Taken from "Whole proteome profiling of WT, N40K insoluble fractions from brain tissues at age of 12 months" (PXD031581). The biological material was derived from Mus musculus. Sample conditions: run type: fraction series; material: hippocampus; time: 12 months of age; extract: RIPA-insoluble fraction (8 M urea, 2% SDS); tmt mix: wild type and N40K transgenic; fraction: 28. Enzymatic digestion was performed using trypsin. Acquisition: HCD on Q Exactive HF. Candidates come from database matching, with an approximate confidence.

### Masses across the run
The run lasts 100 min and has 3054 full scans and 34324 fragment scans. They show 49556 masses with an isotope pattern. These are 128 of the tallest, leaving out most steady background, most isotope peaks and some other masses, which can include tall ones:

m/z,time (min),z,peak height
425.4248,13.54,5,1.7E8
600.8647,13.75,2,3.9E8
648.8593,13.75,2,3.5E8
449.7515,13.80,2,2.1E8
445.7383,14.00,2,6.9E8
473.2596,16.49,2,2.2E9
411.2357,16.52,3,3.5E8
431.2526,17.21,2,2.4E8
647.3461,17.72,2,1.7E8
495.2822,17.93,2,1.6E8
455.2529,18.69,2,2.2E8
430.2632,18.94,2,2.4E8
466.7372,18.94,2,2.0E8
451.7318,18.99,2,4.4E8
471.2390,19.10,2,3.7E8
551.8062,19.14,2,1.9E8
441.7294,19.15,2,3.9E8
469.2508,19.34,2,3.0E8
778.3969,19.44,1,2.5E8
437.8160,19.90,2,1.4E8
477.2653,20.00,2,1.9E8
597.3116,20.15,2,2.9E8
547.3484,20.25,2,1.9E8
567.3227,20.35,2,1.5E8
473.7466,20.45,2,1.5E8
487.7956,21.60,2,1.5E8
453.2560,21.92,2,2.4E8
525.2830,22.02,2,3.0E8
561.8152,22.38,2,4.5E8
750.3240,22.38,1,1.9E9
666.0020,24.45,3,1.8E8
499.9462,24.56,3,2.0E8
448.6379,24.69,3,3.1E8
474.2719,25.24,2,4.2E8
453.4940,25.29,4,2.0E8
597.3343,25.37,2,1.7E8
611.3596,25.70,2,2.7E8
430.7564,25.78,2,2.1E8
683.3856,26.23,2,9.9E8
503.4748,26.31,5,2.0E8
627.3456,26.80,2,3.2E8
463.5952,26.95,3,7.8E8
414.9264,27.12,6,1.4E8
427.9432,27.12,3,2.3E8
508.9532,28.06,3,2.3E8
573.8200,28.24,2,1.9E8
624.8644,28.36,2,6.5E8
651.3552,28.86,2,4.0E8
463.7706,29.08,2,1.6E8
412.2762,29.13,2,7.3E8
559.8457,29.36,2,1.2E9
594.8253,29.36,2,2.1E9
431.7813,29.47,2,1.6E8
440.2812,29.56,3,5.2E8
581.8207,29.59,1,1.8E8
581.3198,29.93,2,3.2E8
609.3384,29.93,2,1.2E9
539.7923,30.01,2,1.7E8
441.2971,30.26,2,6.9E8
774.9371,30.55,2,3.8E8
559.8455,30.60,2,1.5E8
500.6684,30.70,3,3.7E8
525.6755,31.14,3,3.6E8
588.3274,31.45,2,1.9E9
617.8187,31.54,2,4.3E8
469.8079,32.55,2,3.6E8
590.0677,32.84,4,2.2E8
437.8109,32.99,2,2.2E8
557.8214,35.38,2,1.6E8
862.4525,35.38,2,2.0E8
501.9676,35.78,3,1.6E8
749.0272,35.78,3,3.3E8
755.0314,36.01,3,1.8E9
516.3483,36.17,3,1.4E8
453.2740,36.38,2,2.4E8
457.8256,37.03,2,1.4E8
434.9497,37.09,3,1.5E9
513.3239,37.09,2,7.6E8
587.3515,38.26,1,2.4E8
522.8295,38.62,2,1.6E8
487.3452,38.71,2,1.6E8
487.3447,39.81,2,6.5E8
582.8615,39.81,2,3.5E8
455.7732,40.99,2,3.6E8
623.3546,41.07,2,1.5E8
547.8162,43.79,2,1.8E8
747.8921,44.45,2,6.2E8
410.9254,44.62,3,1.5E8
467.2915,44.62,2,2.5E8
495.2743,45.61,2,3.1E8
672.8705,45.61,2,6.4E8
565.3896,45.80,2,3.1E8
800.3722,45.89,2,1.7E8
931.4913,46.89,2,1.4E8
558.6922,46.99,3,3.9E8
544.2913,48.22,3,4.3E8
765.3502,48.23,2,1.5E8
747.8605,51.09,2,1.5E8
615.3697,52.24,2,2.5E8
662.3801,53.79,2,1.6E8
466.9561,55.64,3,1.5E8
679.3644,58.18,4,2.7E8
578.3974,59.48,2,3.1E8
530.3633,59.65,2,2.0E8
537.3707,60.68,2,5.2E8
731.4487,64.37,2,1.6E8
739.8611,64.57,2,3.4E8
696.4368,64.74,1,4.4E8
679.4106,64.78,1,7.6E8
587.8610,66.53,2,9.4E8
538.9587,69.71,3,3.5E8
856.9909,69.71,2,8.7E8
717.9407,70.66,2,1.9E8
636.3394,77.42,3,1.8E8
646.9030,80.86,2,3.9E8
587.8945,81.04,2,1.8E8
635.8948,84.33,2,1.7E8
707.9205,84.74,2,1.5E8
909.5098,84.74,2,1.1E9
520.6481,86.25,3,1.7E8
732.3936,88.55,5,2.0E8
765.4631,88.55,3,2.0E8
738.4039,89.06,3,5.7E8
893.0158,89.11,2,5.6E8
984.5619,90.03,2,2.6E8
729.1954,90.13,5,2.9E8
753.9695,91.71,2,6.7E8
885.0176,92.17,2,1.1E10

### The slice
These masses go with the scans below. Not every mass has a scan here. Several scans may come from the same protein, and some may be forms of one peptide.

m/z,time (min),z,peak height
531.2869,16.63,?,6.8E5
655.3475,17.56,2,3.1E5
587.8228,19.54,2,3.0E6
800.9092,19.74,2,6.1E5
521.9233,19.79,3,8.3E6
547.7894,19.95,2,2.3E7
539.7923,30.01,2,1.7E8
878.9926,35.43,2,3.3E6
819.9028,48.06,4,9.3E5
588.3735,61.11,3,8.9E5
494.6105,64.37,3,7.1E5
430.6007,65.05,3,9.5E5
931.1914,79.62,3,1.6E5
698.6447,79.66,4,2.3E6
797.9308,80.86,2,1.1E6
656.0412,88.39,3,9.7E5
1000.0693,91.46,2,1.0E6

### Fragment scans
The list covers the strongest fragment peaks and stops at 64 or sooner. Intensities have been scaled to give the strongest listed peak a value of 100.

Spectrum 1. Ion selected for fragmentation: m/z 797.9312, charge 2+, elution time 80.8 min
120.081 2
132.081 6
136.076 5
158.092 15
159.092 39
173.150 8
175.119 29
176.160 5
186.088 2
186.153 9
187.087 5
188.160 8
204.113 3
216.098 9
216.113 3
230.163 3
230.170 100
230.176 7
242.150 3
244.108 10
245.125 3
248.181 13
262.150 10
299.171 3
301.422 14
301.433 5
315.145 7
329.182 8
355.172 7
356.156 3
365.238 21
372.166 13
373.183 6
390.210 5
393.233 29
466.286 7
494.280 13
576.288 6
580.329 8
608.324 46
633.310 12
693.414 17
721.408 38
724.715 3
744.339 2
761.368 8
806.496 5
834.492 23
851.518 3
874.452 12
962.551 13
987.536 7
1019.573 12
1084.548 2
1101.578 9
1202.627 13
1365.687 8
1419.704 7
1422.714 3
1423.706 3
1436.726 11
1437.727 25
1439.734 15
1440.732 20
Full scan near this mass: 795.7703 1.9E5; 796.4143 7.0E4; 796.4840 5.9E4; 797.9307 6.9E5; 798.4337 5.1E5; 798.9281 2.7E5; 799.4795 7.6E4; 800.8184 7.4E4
Peak assignments:
- y1, 175.12
- y2, 262.15
- y3, 390.21
- y4, 576.29
- y5, 633.31
- y6, 761.37
- y7, 874.45
- y8, 987.54
- y9, 1101.58
- y10, 1202.63
- b1, 393.23
- b2, 494.28
- b3, 608.32
- b4, 721.41
- b5, 834.49
- b6, 962.55
- b7, 1019.57
- y1-NH3, 158.09
- y2-NH3, 245.13
- y3-NH3, 373.18
- y6-NH3, 744.34
- y9-NH3, 1084.55
- a1, 365.24
- a2, 466.29
- a3, 580.33
- a4, 693.41
- a5, 806.50
- int QG, 186.09
- int TN, 216.10
- int GW-CO, 216.11
- int LQ, 242.15
- int GW, 244.11
- int LQG, 299.17
- int WQ, 315.15
- int TNL, 329.18
- int QGW, 372.17
- Imm-Y, 136.08
- Imm-W, 159.09
- whole tag, 230.17
Assignment: [TMT6plex]-YTNLLQGWQSR [0.99]
Source protein: Oxysterol-binding protein-related protein 10 (Osbpl10, S4R1M9)

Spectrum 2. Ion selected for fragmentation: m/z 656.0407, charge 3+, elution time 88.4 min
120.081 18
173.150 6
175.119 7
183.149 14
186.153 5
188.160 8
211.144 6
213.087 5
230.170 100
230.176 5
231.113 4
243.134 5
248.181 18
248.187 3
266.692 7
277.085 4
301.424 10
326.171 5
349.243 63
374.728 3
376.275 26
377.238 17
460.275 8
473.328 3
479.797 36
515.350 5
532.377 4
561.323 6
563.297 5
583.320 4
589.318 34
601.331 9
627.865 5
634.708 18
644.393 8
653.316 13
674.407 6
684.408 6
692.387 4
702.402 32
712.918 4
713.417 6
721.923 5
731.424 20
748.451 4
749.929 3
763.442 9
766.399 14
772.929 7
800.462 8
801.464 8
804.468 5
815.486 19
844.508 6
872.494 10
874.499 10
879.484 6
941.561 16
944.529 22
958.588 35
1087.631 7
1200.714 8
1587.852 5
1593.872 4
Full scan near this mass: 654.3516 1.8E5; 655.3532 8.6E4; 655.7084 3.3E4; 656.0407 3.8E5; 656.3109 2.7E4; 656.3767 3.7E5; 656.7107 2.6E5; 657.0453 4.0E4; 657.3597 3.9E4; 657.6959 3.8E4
Peak assignments:
- y1, 376.28
- y2, 532.38
- y2²⁺, 266.69
- y4, 748.45
- y4²⁺, 374.73
- y6, 958.59
- y6²⁺, 479.80
- y7, 1087.63
- y8, 1200.71
- y10²⁺, 721.92
- b1, 377.24
- b3, 653.32
- b4, 766.40
- b5, 879.48
- y2-NH3, 515.35
- y3-NH3, 644.39
- y4-NH3, 731.42
- y5-NH3, 844.51
- y6-NH3, 941.56
- y10-H2O²⁺, 712.92
- y10-NH3²⁺, 713.42
- b2-CH4SO, 460.28
- b3-CH4SO, 589.32
- b4-CH4SO, 702.40
- b5-CH4SO, 815.49
- b6-CH4SO, 944.53
- a1, 349.24
- p-CH4SO³⁺, 634.71
- int PL-CO, 183.15
- int PL, 211.14
- int EL, 243.13
- int M[Oxidation]E, 277.09
- int PLSER, 583.32
- Imm-F, 120.08
- whole tag, 230.17
Assignment: [TMT6plex]-FM[Oxidation]ELLEPLSERK[TMT6plex] [0.99]
Source protein: Spectrin beta chain, non-erythrocytic 1 (Sptbn1, Q62261)

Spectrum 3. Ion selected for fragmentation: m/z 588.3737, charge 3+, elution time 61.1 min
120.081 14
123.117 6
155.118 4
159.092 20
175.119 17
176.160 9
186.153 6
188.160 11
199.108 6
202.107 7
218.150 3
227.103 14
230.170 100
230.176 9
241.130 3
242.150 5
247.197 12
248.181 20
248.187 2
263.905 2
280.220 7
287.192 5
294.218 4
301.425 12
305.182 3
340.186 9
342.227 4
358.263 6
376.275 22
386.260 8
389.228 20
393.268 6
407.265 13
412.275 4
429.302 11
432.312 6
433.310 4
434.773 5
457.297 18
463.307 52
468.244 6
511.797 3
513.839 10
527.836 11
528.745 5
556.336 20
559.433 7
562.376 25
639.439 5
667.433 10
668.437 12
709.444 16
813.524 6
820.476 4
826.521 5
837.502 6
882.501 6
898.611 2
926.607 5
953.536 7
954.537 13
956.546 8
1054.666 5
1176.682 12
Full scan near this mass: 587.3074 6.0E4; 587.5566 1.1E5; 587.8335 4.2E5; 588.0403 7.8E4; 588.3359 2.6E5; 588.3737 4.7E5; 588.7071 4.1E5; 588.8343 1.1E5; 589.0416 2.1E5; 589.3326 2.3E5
Peak assignments:
- y1, 376.28
- y2, 463.31
- y3, 562.38
- y4, 709.44
- y5, 837.50
- y8, 1176.68
- b1²⁺, 294.22
- b3, 813.52
- b3²⁺, 407.27
- b4, 926.61
- b5, 1054.67
- b5²⁺, 527.84
- y1-H2O, 358.26
- y5-NH3, 820.48
- a1, 559.43
- a4, 898.61
- int PEL, 340.19
- int PELQ, 468.24
- Imm-F, 120.08
- whole tag, 230.17
Assignment: [TMT6plex]-K[TMT6plex]PELQFVSK[TMT6plex] [0.99]
Source protein: BTB/POZ domain-containing protein 3 (Btbd3, P58545)

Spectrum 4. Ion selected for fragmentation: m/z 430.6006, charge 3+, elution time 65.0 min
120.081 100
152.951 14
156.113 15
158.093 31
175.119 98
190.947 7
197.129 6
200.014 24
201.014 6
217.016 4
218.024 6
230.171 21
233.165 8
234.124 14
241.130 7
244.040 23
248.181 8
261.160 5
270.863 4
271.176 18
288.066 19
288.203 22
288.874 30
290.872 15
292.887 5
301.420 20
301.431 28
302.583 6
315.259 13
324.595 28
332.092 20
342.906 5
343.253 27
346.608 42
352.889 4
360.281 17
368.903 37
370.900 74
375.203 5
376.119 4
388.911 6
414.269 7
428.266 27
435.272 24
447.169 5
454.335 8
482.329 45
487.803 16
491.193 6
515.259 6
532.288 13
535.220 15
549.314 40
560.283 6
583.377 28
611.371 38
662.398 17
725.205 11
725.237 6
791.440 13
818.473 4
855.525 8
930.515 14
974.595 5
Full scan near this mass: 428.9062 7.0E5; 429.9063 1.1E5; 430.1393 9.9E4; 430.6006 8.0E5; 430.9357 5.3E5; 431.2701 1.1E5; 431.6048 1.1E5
Peak assignments:
- y1, 175.12
- y2, 288.20
- y3, 435.27
- y4, 549.31
- y5, 662.40
- y6, 791.44
- b1, 343.25
- b5, 855.53
- b5²⁺, 428.27
- y1-NH3, 158.09
- y2-NH3, 271.18
- y4-NH3, 532.29
- y7-NH3, 930.52
- b2-NH3, 482.33
- b3-NH3, 611.37
- a1, 315.26
- int FL-CO, 233.17
- int FL, 261.16
- int LNF, 375.20
- Imm-F, 120.08
- whole tag, 230.17
Assignment: [TMT6plex]-LRELNFLR [0.99]
Source protein: Peroxisomal acyl-coenzyme A oxidase 3 (Acox3, Q9EPL9)

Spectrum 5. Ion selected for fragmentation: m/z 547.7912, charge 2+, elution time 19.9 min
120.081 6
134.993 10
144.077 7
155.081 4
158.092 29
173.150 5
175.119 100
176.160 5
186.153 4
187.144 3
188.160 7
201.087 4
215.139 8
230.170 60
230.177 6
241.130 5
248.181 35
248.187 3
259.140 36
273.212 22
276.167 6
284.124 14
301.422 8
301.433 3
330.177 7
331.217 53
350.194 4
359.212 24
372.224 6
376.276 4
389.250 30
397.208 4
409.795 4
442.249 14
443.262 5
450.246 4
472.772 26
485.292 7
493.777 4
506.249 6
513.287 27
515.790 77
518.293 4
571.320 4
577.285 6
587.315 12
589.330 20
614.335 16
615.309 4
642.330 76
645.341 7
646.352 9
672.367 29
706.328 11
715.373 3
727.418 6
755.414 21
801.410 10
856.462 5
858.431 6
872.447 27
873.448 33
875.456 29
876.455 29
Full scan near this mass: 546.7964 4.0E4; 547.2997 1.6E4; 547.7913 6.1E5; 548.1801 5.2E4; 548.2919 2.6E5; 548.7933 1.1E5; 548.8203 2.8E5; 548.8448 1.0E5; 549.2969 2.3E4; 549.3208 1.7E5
Peak assignments:
- y1, 175.12
- y2, 276.17
- y3, 389.25
- y4, 518.29
- y5, 589.33
- b1, 359.21
- b2, 506.25
- b3, 577.29
- b4, 706.33
- y1-NH3, 158.09
- y2-NH3, 259.14
- y3-NH3, 372.22
- y5-H2O, 571.32
- y6-CH4SO, 672.37
- b2-CH4SO, 442.25
- b3-CH4SO, 513.29
- b4-CH4SO, 642.33
- b5-CH4SO, 755.41
- b6-CH4SO, 856.46
- a1, 331.22
- p-CH4SO²⁺, 515.79
- whole tag, 230.17
Assignment: [TMT6plex]-EM[Oxidation]AELTR [0.99]
Source protein: Spectrin beta chain, non-erythrocytic 1 (Sptbn1, Q62261) (or a close relative)

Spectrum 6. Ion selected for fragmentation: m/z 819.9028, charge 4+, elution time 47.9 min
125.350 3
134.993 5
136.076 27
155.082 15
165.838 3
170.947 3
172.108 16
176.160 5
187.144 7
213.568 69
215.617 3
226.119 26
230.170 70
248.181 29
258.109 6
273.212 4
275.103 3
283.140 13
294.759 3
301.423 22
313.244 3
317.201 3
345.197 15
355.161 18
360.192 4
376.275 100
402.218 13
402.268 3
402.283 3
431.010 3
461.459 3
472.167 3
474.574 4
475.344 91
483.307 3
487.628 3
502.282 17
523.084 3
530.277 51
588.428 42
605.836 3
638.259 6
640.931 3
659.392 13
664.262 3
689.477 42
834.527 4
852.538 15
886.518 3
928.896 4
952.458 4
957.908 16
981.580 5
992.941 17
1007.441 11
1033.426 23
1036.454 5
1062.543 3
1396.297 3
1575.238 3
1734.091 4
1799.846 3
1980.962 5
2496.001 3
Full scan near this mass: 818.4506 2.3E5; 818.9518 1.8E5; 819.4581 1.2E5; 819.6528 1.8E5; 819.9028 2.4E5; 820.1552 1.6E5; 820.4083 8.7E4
Peak assignments:
- y1, 376.28
- y2, 475.34
- y3, 588.43
- y4, 689.48
- y5, 852.54
- y6, 981.58
- b1, 345.20
- b2, 402.22
- b3, 530.28
- b7, 1033.43
- b14²⁺, 928.90
- y5-H2O, 834.53
- a1, 317.20
- a3, 502.28
- int GP, 155.08
- int QP, 226.12
- int QE, 258.11
- int GQP, 283.14
- int PQE, 355.16
- Imm-Y, 136.08
- whole tag, 230.17
Assignment: [TMT6plex]-DGQPC[Carbamidomethyl]MDHDRQTGEGVGPQEYTLVK[TMT6plex] via the M+1 peak [0.85] or none of these [0.15]
Source protein: Leucine--tRNA ligase, cytoplasmic (Lars1, Q8BMJ2)

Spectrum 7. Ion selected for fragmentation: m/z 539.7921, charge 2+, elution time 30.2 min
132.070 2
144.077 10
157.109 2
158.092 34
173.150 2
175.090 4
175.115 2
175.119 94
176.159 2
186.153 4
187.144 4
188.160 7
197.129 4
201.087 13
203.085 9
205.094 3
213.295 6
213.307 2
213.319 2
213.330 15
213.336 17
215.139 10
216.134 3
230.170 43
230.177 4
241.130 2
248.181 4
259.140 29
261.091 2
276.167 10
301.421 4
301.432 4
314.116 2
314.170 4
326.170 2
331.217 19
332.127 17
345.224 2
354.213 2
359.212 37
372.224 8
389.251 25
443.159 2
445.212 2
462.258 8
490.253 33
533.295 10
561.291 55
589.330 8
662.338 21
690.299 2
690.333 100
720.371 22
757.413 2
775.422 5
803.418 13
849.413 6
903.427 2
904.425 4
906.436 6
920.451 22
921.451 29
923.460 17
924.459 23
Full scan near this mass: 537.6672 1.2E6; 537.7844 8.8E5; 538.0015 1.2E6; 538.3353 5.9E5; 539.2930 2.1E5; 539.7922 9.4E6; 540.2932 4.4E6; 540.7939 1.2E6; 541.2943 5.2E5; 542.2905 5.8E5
Against scan 5, the neutral mass is about 16.00 Da lighter. Shared peaks include scan 5's b1, y1, y2, y3 and y5. Moved by the same mass: scan 5's b2 to 490.25, b3 to 561.29, b4 to 690.33.
Peak assignments:
- y1, 175.12
- y2, 276.17
- y3, 389.25
- y5, 589.33
- y6, 720.37
- b1, 359.21
- b2, 490.25
- b3, 561.29
- b4, 690.33
- b5, 803.42
- y1-H2O, 157.11
- y1-NH3, 158.09
- y2-NH3, 259.14
- y3-NH3, 372.22
- a1, 331.22
- a2, 462.26
- a3, 533.30
- a4, 662.34
- a5, 775.42
- int MA-CO, 175.09
- int LT-CO, 187.14
- int LT-H2O, 197.13
- int AE, 201.09
- int MA, 203.09
- int LT, 215.14
- int MAE-H2O, 314.12
- int AEL, 314.17
- int MAE, 332.13
- int MAEL, 445.21
- whole tag, 230.17
Assignment: [TMT6plex]-EMAELTR [0.99]
Source protein: Spectrin beta chain, non-erythrocytic 1 (Sptbn1, Q62261) (or a close relative)

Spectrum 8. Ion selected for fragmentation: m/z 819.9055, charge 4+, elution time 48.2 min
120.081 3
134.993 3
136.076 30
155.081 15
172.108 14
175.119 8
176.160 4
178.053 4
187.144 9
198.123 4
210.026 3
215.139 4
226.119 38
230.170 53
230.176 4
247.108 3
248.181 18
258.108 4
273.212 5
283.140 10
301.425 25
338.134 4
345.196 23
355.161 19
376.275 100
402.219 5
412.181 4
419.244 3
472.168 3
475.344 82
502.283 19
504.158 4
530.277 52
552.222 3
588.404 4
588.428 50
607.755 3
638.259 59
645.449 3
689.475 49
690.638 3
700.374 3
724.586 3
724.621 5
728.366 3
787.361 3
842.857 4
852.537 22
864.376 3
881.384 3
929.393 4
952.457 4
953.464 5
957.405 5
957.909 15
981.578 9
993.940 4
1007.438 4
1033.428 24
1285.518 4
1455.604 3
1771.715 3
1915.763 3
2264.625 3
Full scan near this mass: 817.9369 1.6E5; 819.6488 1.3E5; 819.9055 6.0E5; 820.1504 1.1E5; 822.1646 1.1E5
Peak assignments:
- y1, 376.28
- y2, 475.34
- y3, 588.43
- y4, 689.48
- y5, 852.54
- y6, 981.58
- b1, 345.20
- b2, 402.22
- b3, 530.28
- b5, 787.36
- b7, 1033.43
- b9, 1285.52
- b13²⁺, 864.38
- b15²⁺, 957.41
- b17³⁺, 690.64
- a3, 502.28
- int GP, 155.08
- int TL-CO, 187.14
- int QP-CO, 198.12
- int TL, 215.14
- int QP, 226.12
- int QE, 258.11
- int GQP, 283.14
- int PQE, 355.16
- int GPQE, 412.18
- int PC[Carbamidomethyl]MD, 504.16
- Imm-Y, 136.08
- whole tag, 230.17
- b15²⁺ iso1, 957.91
Assignment: [TMT6plex]-DGQPC[Carbamidomethyl]MDHDRQTGEGVGPQEYTLVK[TMT6plex] via the M+1 peak [0.98]
Source protein: Leucine--tRNA ligase, cytoplasmic (Lars1, Q8BMJ2)

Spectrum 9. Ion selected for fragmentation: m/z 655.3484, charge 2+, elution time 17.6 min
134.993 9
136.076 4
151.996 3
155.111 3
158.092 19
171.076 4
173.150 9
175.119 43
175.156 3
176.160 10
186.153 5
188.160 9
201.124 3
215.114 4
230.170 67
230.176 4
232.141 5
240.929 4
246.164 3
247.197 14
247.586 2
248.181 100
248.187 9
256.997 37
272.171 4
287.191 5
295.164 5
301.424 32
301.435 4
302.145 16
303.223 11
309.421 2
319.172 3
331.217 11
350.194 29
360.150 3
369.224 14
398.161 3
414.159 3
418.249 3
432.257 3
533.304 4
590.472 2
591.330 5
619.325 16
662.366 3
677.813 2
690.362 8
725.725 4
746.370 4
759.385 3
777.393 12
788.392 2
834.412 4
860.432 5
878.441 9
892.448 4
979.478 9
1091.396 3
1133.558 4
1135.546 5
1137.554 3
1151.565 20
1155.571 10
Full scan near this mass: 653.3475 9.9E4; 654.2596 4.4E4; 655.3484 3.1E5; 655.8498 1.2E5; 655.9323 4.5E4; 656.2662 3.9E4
Peak assignments:
- y1, 175.12
- y2, 232.14
- y3, 319.17
- y4, 432.26
- y5, 533.30
- y9, 892.45
- y10, 979.48
- b1, 331.22
- b2, 418.25
- b4, 619.33
- b5, 690.36
- b6, 777.39
- b7, 878.44
- y1-NH3, 158.09
- y2-NH3, 215.11
- y3-NH3, 302.15
- y8-NH3, 788.39
- b6-H2O, 759.39
- b7-H2O, 860.43
- a1, 303.22
- a4, 591.33
- a5, 662.37
- int SSNA, 360.15
- whole tag, 230.17
Assignment: [TMT6plex]-TSSNASTISGR [0.99]
Source protein: Forkhead box protein O1 (Foxo1, Q9R1E0)

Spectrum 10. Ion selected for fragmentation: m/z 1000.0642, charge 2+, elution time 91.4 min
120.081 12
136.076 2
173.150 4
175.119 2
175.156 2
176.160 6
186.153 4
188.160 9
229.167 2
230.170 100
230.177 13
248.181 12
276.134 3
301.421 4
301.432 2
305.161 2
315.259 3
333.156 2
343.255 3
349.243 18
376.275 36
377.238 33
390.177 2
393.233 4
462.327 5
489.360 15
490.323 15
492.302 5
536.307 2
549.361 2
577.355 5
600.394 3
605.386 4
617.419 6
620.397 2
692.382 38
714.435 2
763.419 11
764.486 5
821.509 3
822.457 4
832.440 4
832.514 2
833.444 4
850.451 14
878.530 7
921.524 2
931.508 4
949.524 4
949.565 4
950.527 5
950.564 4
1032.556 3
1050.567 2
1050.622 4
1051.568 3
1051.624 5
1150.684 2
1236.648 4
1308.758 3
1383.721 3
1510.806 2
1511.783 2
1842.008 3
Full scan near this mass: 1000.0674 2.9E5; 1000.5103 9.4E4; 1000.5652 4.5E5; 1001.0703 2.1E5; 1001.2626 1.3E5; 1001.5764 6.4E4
Peak assignments:
- y1, 376.28
- y2, 489.36
- y3, 617.42
- y4, 764.49
- y5, 821.51
- y6, 878.53
- y7, 949.57
- y8, 1050.62
- b1, 377.24
- b2, 490.32
- b3, 577.36
- b4, 692.38
- b5, 763.42
- b6, 850.45
- b7, 949.52
- b8, 1050.57
- y3-NH3, 600.39
- b6-H2O, 832.44
- b7-H2O, 931.51
- b8-H2O, 1032.56
- a1, 349.24
- a2, 462.33
- a3, 549.36
- a6, 822.46
- a7, 921.52
- int FQ, 276.13
- int GFQ, 333.16
- int GGFQ, 390.18
- Imm-F, 120.08
- whole tag, 230.17
- b6-H2O iso1, 833.44
- b7 iso1, 950.53
- y7 iso1, 950.56
- b8 iso1, 1051.57
Assignment: [TMT6plex]-FLSDASVTAGGFQIK[TMT6plex] [0.99]
Source protein: Tumor necrosis factor-inducible gene 6 protein (Tnfaip6, O08859)

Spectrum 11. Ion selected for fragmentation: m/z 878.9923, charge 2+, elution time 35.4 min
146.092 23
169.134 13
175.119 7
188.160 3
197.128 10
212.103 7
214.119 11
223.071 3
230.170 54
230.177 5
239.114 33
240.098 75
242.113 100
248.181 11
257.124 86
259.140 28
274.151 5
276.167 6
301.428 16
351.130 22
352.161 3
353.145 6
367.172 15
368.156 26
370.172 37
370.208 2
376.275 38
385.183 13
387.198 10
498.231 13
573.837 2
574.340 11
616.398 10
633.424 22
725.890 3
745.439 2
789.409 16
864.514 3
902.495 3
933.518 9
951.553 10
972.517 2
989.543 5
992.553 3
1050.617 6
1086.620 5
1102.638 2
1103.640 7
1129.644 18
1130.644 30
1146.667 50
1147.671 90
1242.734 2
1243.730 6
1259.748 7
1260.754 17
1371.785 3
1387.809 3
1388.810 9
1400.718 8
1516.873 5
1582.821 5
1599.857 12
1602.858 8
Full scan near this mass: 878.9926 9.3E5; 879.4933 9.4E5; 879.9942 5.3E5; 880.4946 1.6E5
Peak assignments:
- y1, 376.28
- y3, 633.42
- y8, 1146.67
- y8²⁺, 573.84
- y9, 1259.75
- y10, 1387.81
- b2, 242.11
- b3, 370.17
- b4, 498.23
- y3-NH3, 616.40
- y4-NH3, 745.44
- y6-NH3, 933.52
- y8-NH3, 1129.64
- y9-NH3, 1242.73
- b3-H2O, 352.16
- b3-NH3, 353.15
- a2, 214.12
- int QQL, 370.21
- int QQQ, 385.18
- int ETR, 387.20
- whole tag, 230.17
Assignment: [Acetyl]-AQQQLPVSTETRK[TMT6plex] [0.99]
Source protein: Dedicator of cytokinesis 9 (Dock9, E9QMR2)

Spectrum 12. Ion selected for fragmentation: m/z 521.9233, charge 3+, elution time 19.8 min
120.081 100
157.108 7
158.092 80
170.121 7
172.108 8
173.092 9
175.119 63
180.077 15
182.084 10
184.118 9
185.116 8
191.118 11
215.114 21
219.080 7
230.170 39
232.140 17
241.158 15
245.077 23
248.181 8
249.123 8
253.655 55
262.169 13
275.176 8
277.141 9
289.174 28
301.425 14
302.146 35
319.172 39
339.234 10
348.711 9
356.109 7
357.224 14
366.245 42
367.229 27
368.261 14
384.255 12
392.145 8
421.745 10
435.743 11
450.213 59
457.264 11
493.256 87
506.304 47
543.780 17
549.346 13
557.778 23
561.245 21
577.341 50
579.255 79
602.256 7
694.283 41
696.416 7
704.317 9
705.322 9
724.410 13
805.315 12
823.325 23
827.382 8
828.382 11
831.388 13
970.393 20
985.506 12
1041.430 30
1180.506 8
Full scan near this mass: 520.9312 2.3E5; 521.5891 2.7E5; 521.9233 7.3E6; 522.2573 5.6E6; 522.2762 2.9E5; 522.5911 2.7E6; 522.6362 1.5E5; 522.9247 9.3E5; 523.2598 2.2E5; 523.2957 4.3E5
Peak assignments:
- y1, 175.12
- y2, 232.14
- y3, 319.17
- y4, 450.21
- y5, 579.26
- y6, 694.28
- y7, 823.33
- y8, 970.39
- y9, 1041.43
- b1, 367.23
- b1²⁺, 184.12
- b2²⁺, 262.17
- b5²⁺, 435.74
- b6, 985.51
- b6²⁺, 493.26
- b7²⁺, 557.78
- y1-H2O, 157.11
- y1-NH3, 158.09
- y2-NH3, 215.11
- y3-NH3, 302.15
- y5-H2O, 561.25
- y7-H2O, 805.32
- y10-NH3, 1180.51
- b2-NH3, 506.30
- b2-NH3²⁺, 253.66
- b3-NH3, 577.34
- b3-NH3²⁺, 289.17
- b4-NH3, 724.41
- a1, 339.23
- int MS, 219.08
- int ED, 245.08
- int FED, 392.15
- Imm-F, 120.08
- whole tag, 230.17
Assignment: [TMT6plex]-HRAFEDEMSGR [0.99]
Source protein: Spectrin beta chain, non-erythrocytic 1 (Sptbn1, Q62261)

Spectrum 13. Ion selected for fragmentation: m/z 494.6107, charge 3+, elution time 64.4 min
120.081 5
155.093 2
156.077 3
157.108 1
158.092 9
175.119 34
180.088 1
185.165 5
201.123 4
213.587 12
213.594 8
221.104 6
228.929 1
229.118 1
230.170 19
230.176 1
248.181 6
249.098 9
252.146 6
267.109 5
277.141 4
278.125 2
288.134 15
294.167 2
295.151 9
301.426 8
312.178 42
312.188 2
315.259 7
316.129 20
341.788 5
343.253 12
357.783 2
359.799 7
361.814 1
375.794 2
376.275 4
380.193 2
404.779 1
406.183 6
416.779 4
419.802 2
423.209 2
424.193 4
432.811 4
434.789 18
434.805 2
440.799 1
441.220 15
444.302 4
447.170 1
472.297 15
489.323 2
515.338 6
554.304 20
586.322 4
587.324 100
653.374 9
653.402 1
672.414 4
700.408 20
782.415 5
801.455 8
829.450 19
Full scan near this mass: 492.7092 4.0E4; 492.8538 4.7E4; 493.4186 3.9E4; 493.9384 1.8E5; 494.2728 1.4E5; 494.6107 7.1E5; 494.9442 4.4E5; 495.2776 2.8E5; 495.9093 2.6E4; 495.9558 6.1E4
Peak assignments:
- y1, 175.12
- y2, 312.18
- y3, 441.22
- y4, 554.30
- y5, 653.37
- y6, 782.42
- b1, 343.25
- b2, 472.30
- b3, 587.32
- b4, 700.41
- b5, 829.45
- y1-H2O, 157.11
- y1-NH3, 158.09
- y2-H2O, 294.17
- y2-NH3, 295.15
- y3-H2O, 423.21
- y3-NH3, 424.19
- a1, 315.26
- a2, 444.30
- a4, 672.41
- a5, 801.46
- int DL-CO, 201.12
- int DL, 229.12
- int Q[Deamidated]H, 267.11
- int IQ[Deamidated]H, 380.19
- whole tag, 230.17
Assignment: [TMT6plex]-LEDLEVIQ[Deamidated]HR [0.99]
Source protein: Spectrin beta chain, non-erythrocytic 1 (Sptbn1, Q62261)

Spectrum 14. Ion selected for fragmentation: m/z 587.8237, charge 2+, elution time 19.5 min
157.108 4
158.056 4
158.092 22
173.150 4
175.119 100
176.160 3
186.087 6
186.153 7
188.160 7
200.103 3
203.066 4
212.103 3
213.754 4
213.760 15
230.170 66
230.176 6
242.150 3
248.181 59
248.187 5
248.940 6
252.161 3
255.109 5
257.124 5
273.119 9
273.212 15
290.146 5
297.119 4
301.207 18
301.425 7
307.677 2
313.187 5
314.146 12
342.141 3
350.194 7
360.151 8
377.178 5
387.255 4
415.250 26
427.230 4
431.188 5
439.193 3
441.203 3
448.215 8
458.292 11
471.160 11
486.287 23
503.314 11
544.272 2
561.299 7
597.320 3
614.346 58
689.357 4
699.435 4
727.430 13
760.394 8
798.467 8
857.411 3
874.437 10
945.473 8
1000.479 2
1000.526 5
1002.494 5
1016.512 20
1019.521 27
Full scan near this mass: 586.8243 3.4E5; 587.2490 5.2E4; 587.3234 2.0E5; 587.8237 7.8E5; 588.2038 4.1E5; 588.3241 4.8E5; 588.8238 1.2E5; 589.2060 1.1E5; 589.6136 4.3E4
Peak assignments:
- y1, 175.12
- y2, 290.15
- y3, 377.18
- y4, 448.22
- y5, 561.30
- y6, 689.36
- y7, 760.39
- y8, 874.44
- b1, 301.21
- b2, 415.25
- b3, 486.29
- b4, 614.35
- b5, 727.43
- b6, 798.47
- b8, 1000.53
- y1-H2O, 157.11
- y1-NH3, 158.09
- y2-NH3, 273.12
- y3-NH3, 360.15
- y4-NH3, 431.19
- y5-NH3, 544.27
- y8-NH3, 857.41
- b4-NH3, 597.32
- a1, 273.21
- a2, 387.26
- a3, 458.29
- a5, 699.44
- int NA, 186.09
- int AQ, 200.10
- int SD, 203.07
- int QL, 242.15
- int AQL, 313.19
- int NAQ, 314.15
- int NAQL, 427.23
- whole tag, 230.17
Assignment: [TMT6plex]-ANAQLASDR [0.99]
Source protein: Tektin-3 (Tekt3, Q6X6Z7)

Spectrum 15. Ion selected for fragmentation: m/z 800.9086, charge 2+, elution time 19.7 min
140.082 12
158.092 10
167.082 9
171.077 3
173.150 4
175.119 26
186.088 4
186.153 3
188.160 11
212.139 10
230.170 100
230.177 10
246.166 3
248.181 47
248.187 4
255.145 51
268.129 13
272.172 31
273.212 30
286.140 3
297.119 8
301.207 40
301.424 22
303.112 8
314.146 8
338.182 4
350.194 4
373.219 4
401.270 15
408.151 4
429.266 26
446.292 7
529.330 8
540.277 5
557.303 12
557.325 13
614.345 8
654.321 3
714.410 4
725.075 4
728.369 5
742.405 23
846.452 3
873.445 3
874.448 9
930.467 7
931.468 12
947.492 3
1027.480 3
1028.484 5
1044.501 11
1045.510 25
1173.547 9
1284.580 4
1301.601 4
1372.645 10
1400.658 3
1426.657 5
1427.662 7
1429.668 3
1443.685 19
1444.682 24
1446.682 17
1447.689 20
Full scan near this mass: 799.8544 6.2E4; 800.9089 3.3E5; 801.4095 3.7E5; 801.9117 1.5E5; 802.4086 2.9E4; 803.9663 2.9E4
Peak assignments:
- y1, 175.12
- y2, 272.17
- y3, 373.22
- y5, 557.30
- y7, 728.37
- b1, 301.21
- b2, 429.27
- b3, 557.33
- b4, 614.35
- b5, 742.41
- b6, 873.45
- b7, 930.47
- b8, 1044.50
- y1-NH3, 158.09
- y2-NH3, 255.15
- y5-NH3, 540.28
- y6-NH3, 654.32
- b8-NH3, 1027.48
- a1, 273.21
- a2, 401.27
- a3, 529.33
- a5, 714.41
- int QG, 186.09
- int PST-H2O, 268.13
- int PST, 286.14
- int MGN, 303.11
- int QQG, 314.15
- whole tag, 230.17
Assignment: [TMT6plex]-AQQGQMGNPSTPR [0.99]
Source protein: Serine/threonine-protein kinase LMTK1 (Aatk, Q80YE4)

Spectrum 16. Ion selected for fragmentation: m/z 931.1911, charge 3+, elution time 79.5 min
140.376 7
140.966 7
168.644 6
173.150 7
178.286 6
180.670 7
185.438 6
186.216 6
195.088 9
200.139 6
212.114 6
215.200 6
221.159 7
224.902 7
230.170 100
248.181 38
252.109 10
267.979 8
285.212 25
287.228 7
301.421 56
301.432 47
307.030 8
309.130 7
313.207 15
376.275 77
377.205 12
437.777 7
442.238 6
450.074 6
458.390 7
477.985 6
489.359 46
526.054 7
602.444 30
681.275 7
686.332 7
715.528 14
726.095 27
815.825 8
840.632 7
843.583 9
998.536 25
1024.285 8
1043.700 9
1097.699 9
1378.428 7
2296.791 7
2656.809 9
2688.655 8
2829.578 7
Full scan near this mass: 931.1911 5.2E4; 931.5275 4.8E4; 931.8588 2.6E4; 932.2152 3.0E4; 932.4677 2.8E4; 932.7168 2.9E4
Peak assignments:
- y1, 376.28
- y2, 489.36
- y3, 602.44
- y4, 715.53
- y5, 843.58
- y7, 1043.70
- b1, 377.21
- b8-CH4SO, 998.54
- int GHN, 309.13
- whole tag, 230.17
Assignment: [TMT6plex]-M[Oxidation]PLATSTDHGHNLQTVQLLIK[TMT6plex] [0.90]
Source protein: Spectrin beta chain, non-erythrocytic 1 (Sptbn1, Q62261)

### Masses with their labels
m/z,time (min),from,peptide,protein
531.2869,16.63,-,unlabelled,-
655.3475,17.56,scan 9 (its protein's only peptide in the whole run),[TMT6plex]-TSSNASTISGR,Foxo1 (rests on one peptide)
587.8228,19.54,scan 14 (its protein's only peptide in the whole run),[TMT6plex]-ANAQLASDR,Tekt3 (rests on one peptide)
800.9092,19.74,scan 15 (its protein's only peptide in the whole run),[TMT6plex]-AQQGQMGNPSTPR,Aatk (rests on one peptide)
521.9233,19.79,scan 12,[TMT6plex]-HRAFEDEMSGR,Sptbn1
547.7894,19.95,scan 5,[TMT6plex]-EM[Oxidation]AELTR,Sptbn1 (or a close relative)
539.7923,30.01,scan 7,[TMT6plex]-EMAELTR,Sptbn1 (or a close relative)
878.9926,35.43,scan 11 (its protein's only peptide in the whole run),[Acetyl]-AQQQLPVSTETRK[TMT6plex],Dock9 (rests on one peptide)
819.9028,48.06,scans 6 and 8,[TMT6plex]-DGQPC[Carbamidomethyl]MDHDRQTGEGVGPQEYTLVK[TMT6plex] via the M+1 peak,Lars1
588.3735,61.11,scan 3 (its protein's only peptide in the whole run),[TMT6plex]-K[TMT6plex]PELQFVSK[TMT6plex],Btbd3 (rests on one peptide)
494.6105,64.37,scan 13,[TMT6plex]-LEDLEVIQ[Deamidated]HR,Sptbn1
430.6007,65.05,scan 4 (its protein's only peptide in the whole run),[TMT6plex]-LRELNFLR,Acox3 (rests on one peptide)
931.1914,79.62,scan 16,[TMT6plex]-M[Oxidation]PLATSTDHGHNLQTVQLLIK[TMT6plex],Sptbn1
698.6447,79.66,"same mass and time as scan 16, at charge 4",[TMT6plex]-M[Oxidation]PLATSTDHGHNLQTVQLLIK[TMT6plex],Sptbn1
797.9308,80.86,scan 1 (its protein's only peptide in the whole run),[TMT6plex]-YTNLLQGWQSR,Osbpl10 (rests on one peptide)
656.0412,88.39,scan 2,[TMT6plex]-FM[Oxidation]ELLEPLSERK[TMT6plex],Sptbn1
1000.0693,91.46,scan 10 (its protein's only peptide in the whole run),[TMT6plex]-FLSDASVTAGGFQIK[TMT6plex],Tnfaip6 (rests on one peptide)

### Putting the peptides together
- Scans 2, 5, 7, 12, 13 and 16: 5 peptides of Spectrin beta chain, non-erythrocytic 1 (Sptbn1, Q62261). These scans cover residues 680-690, 833-839, 881-890, 1467-1478 and 1505-1525 of its 2363 residues. 1 of the peptides could also come from a close relative.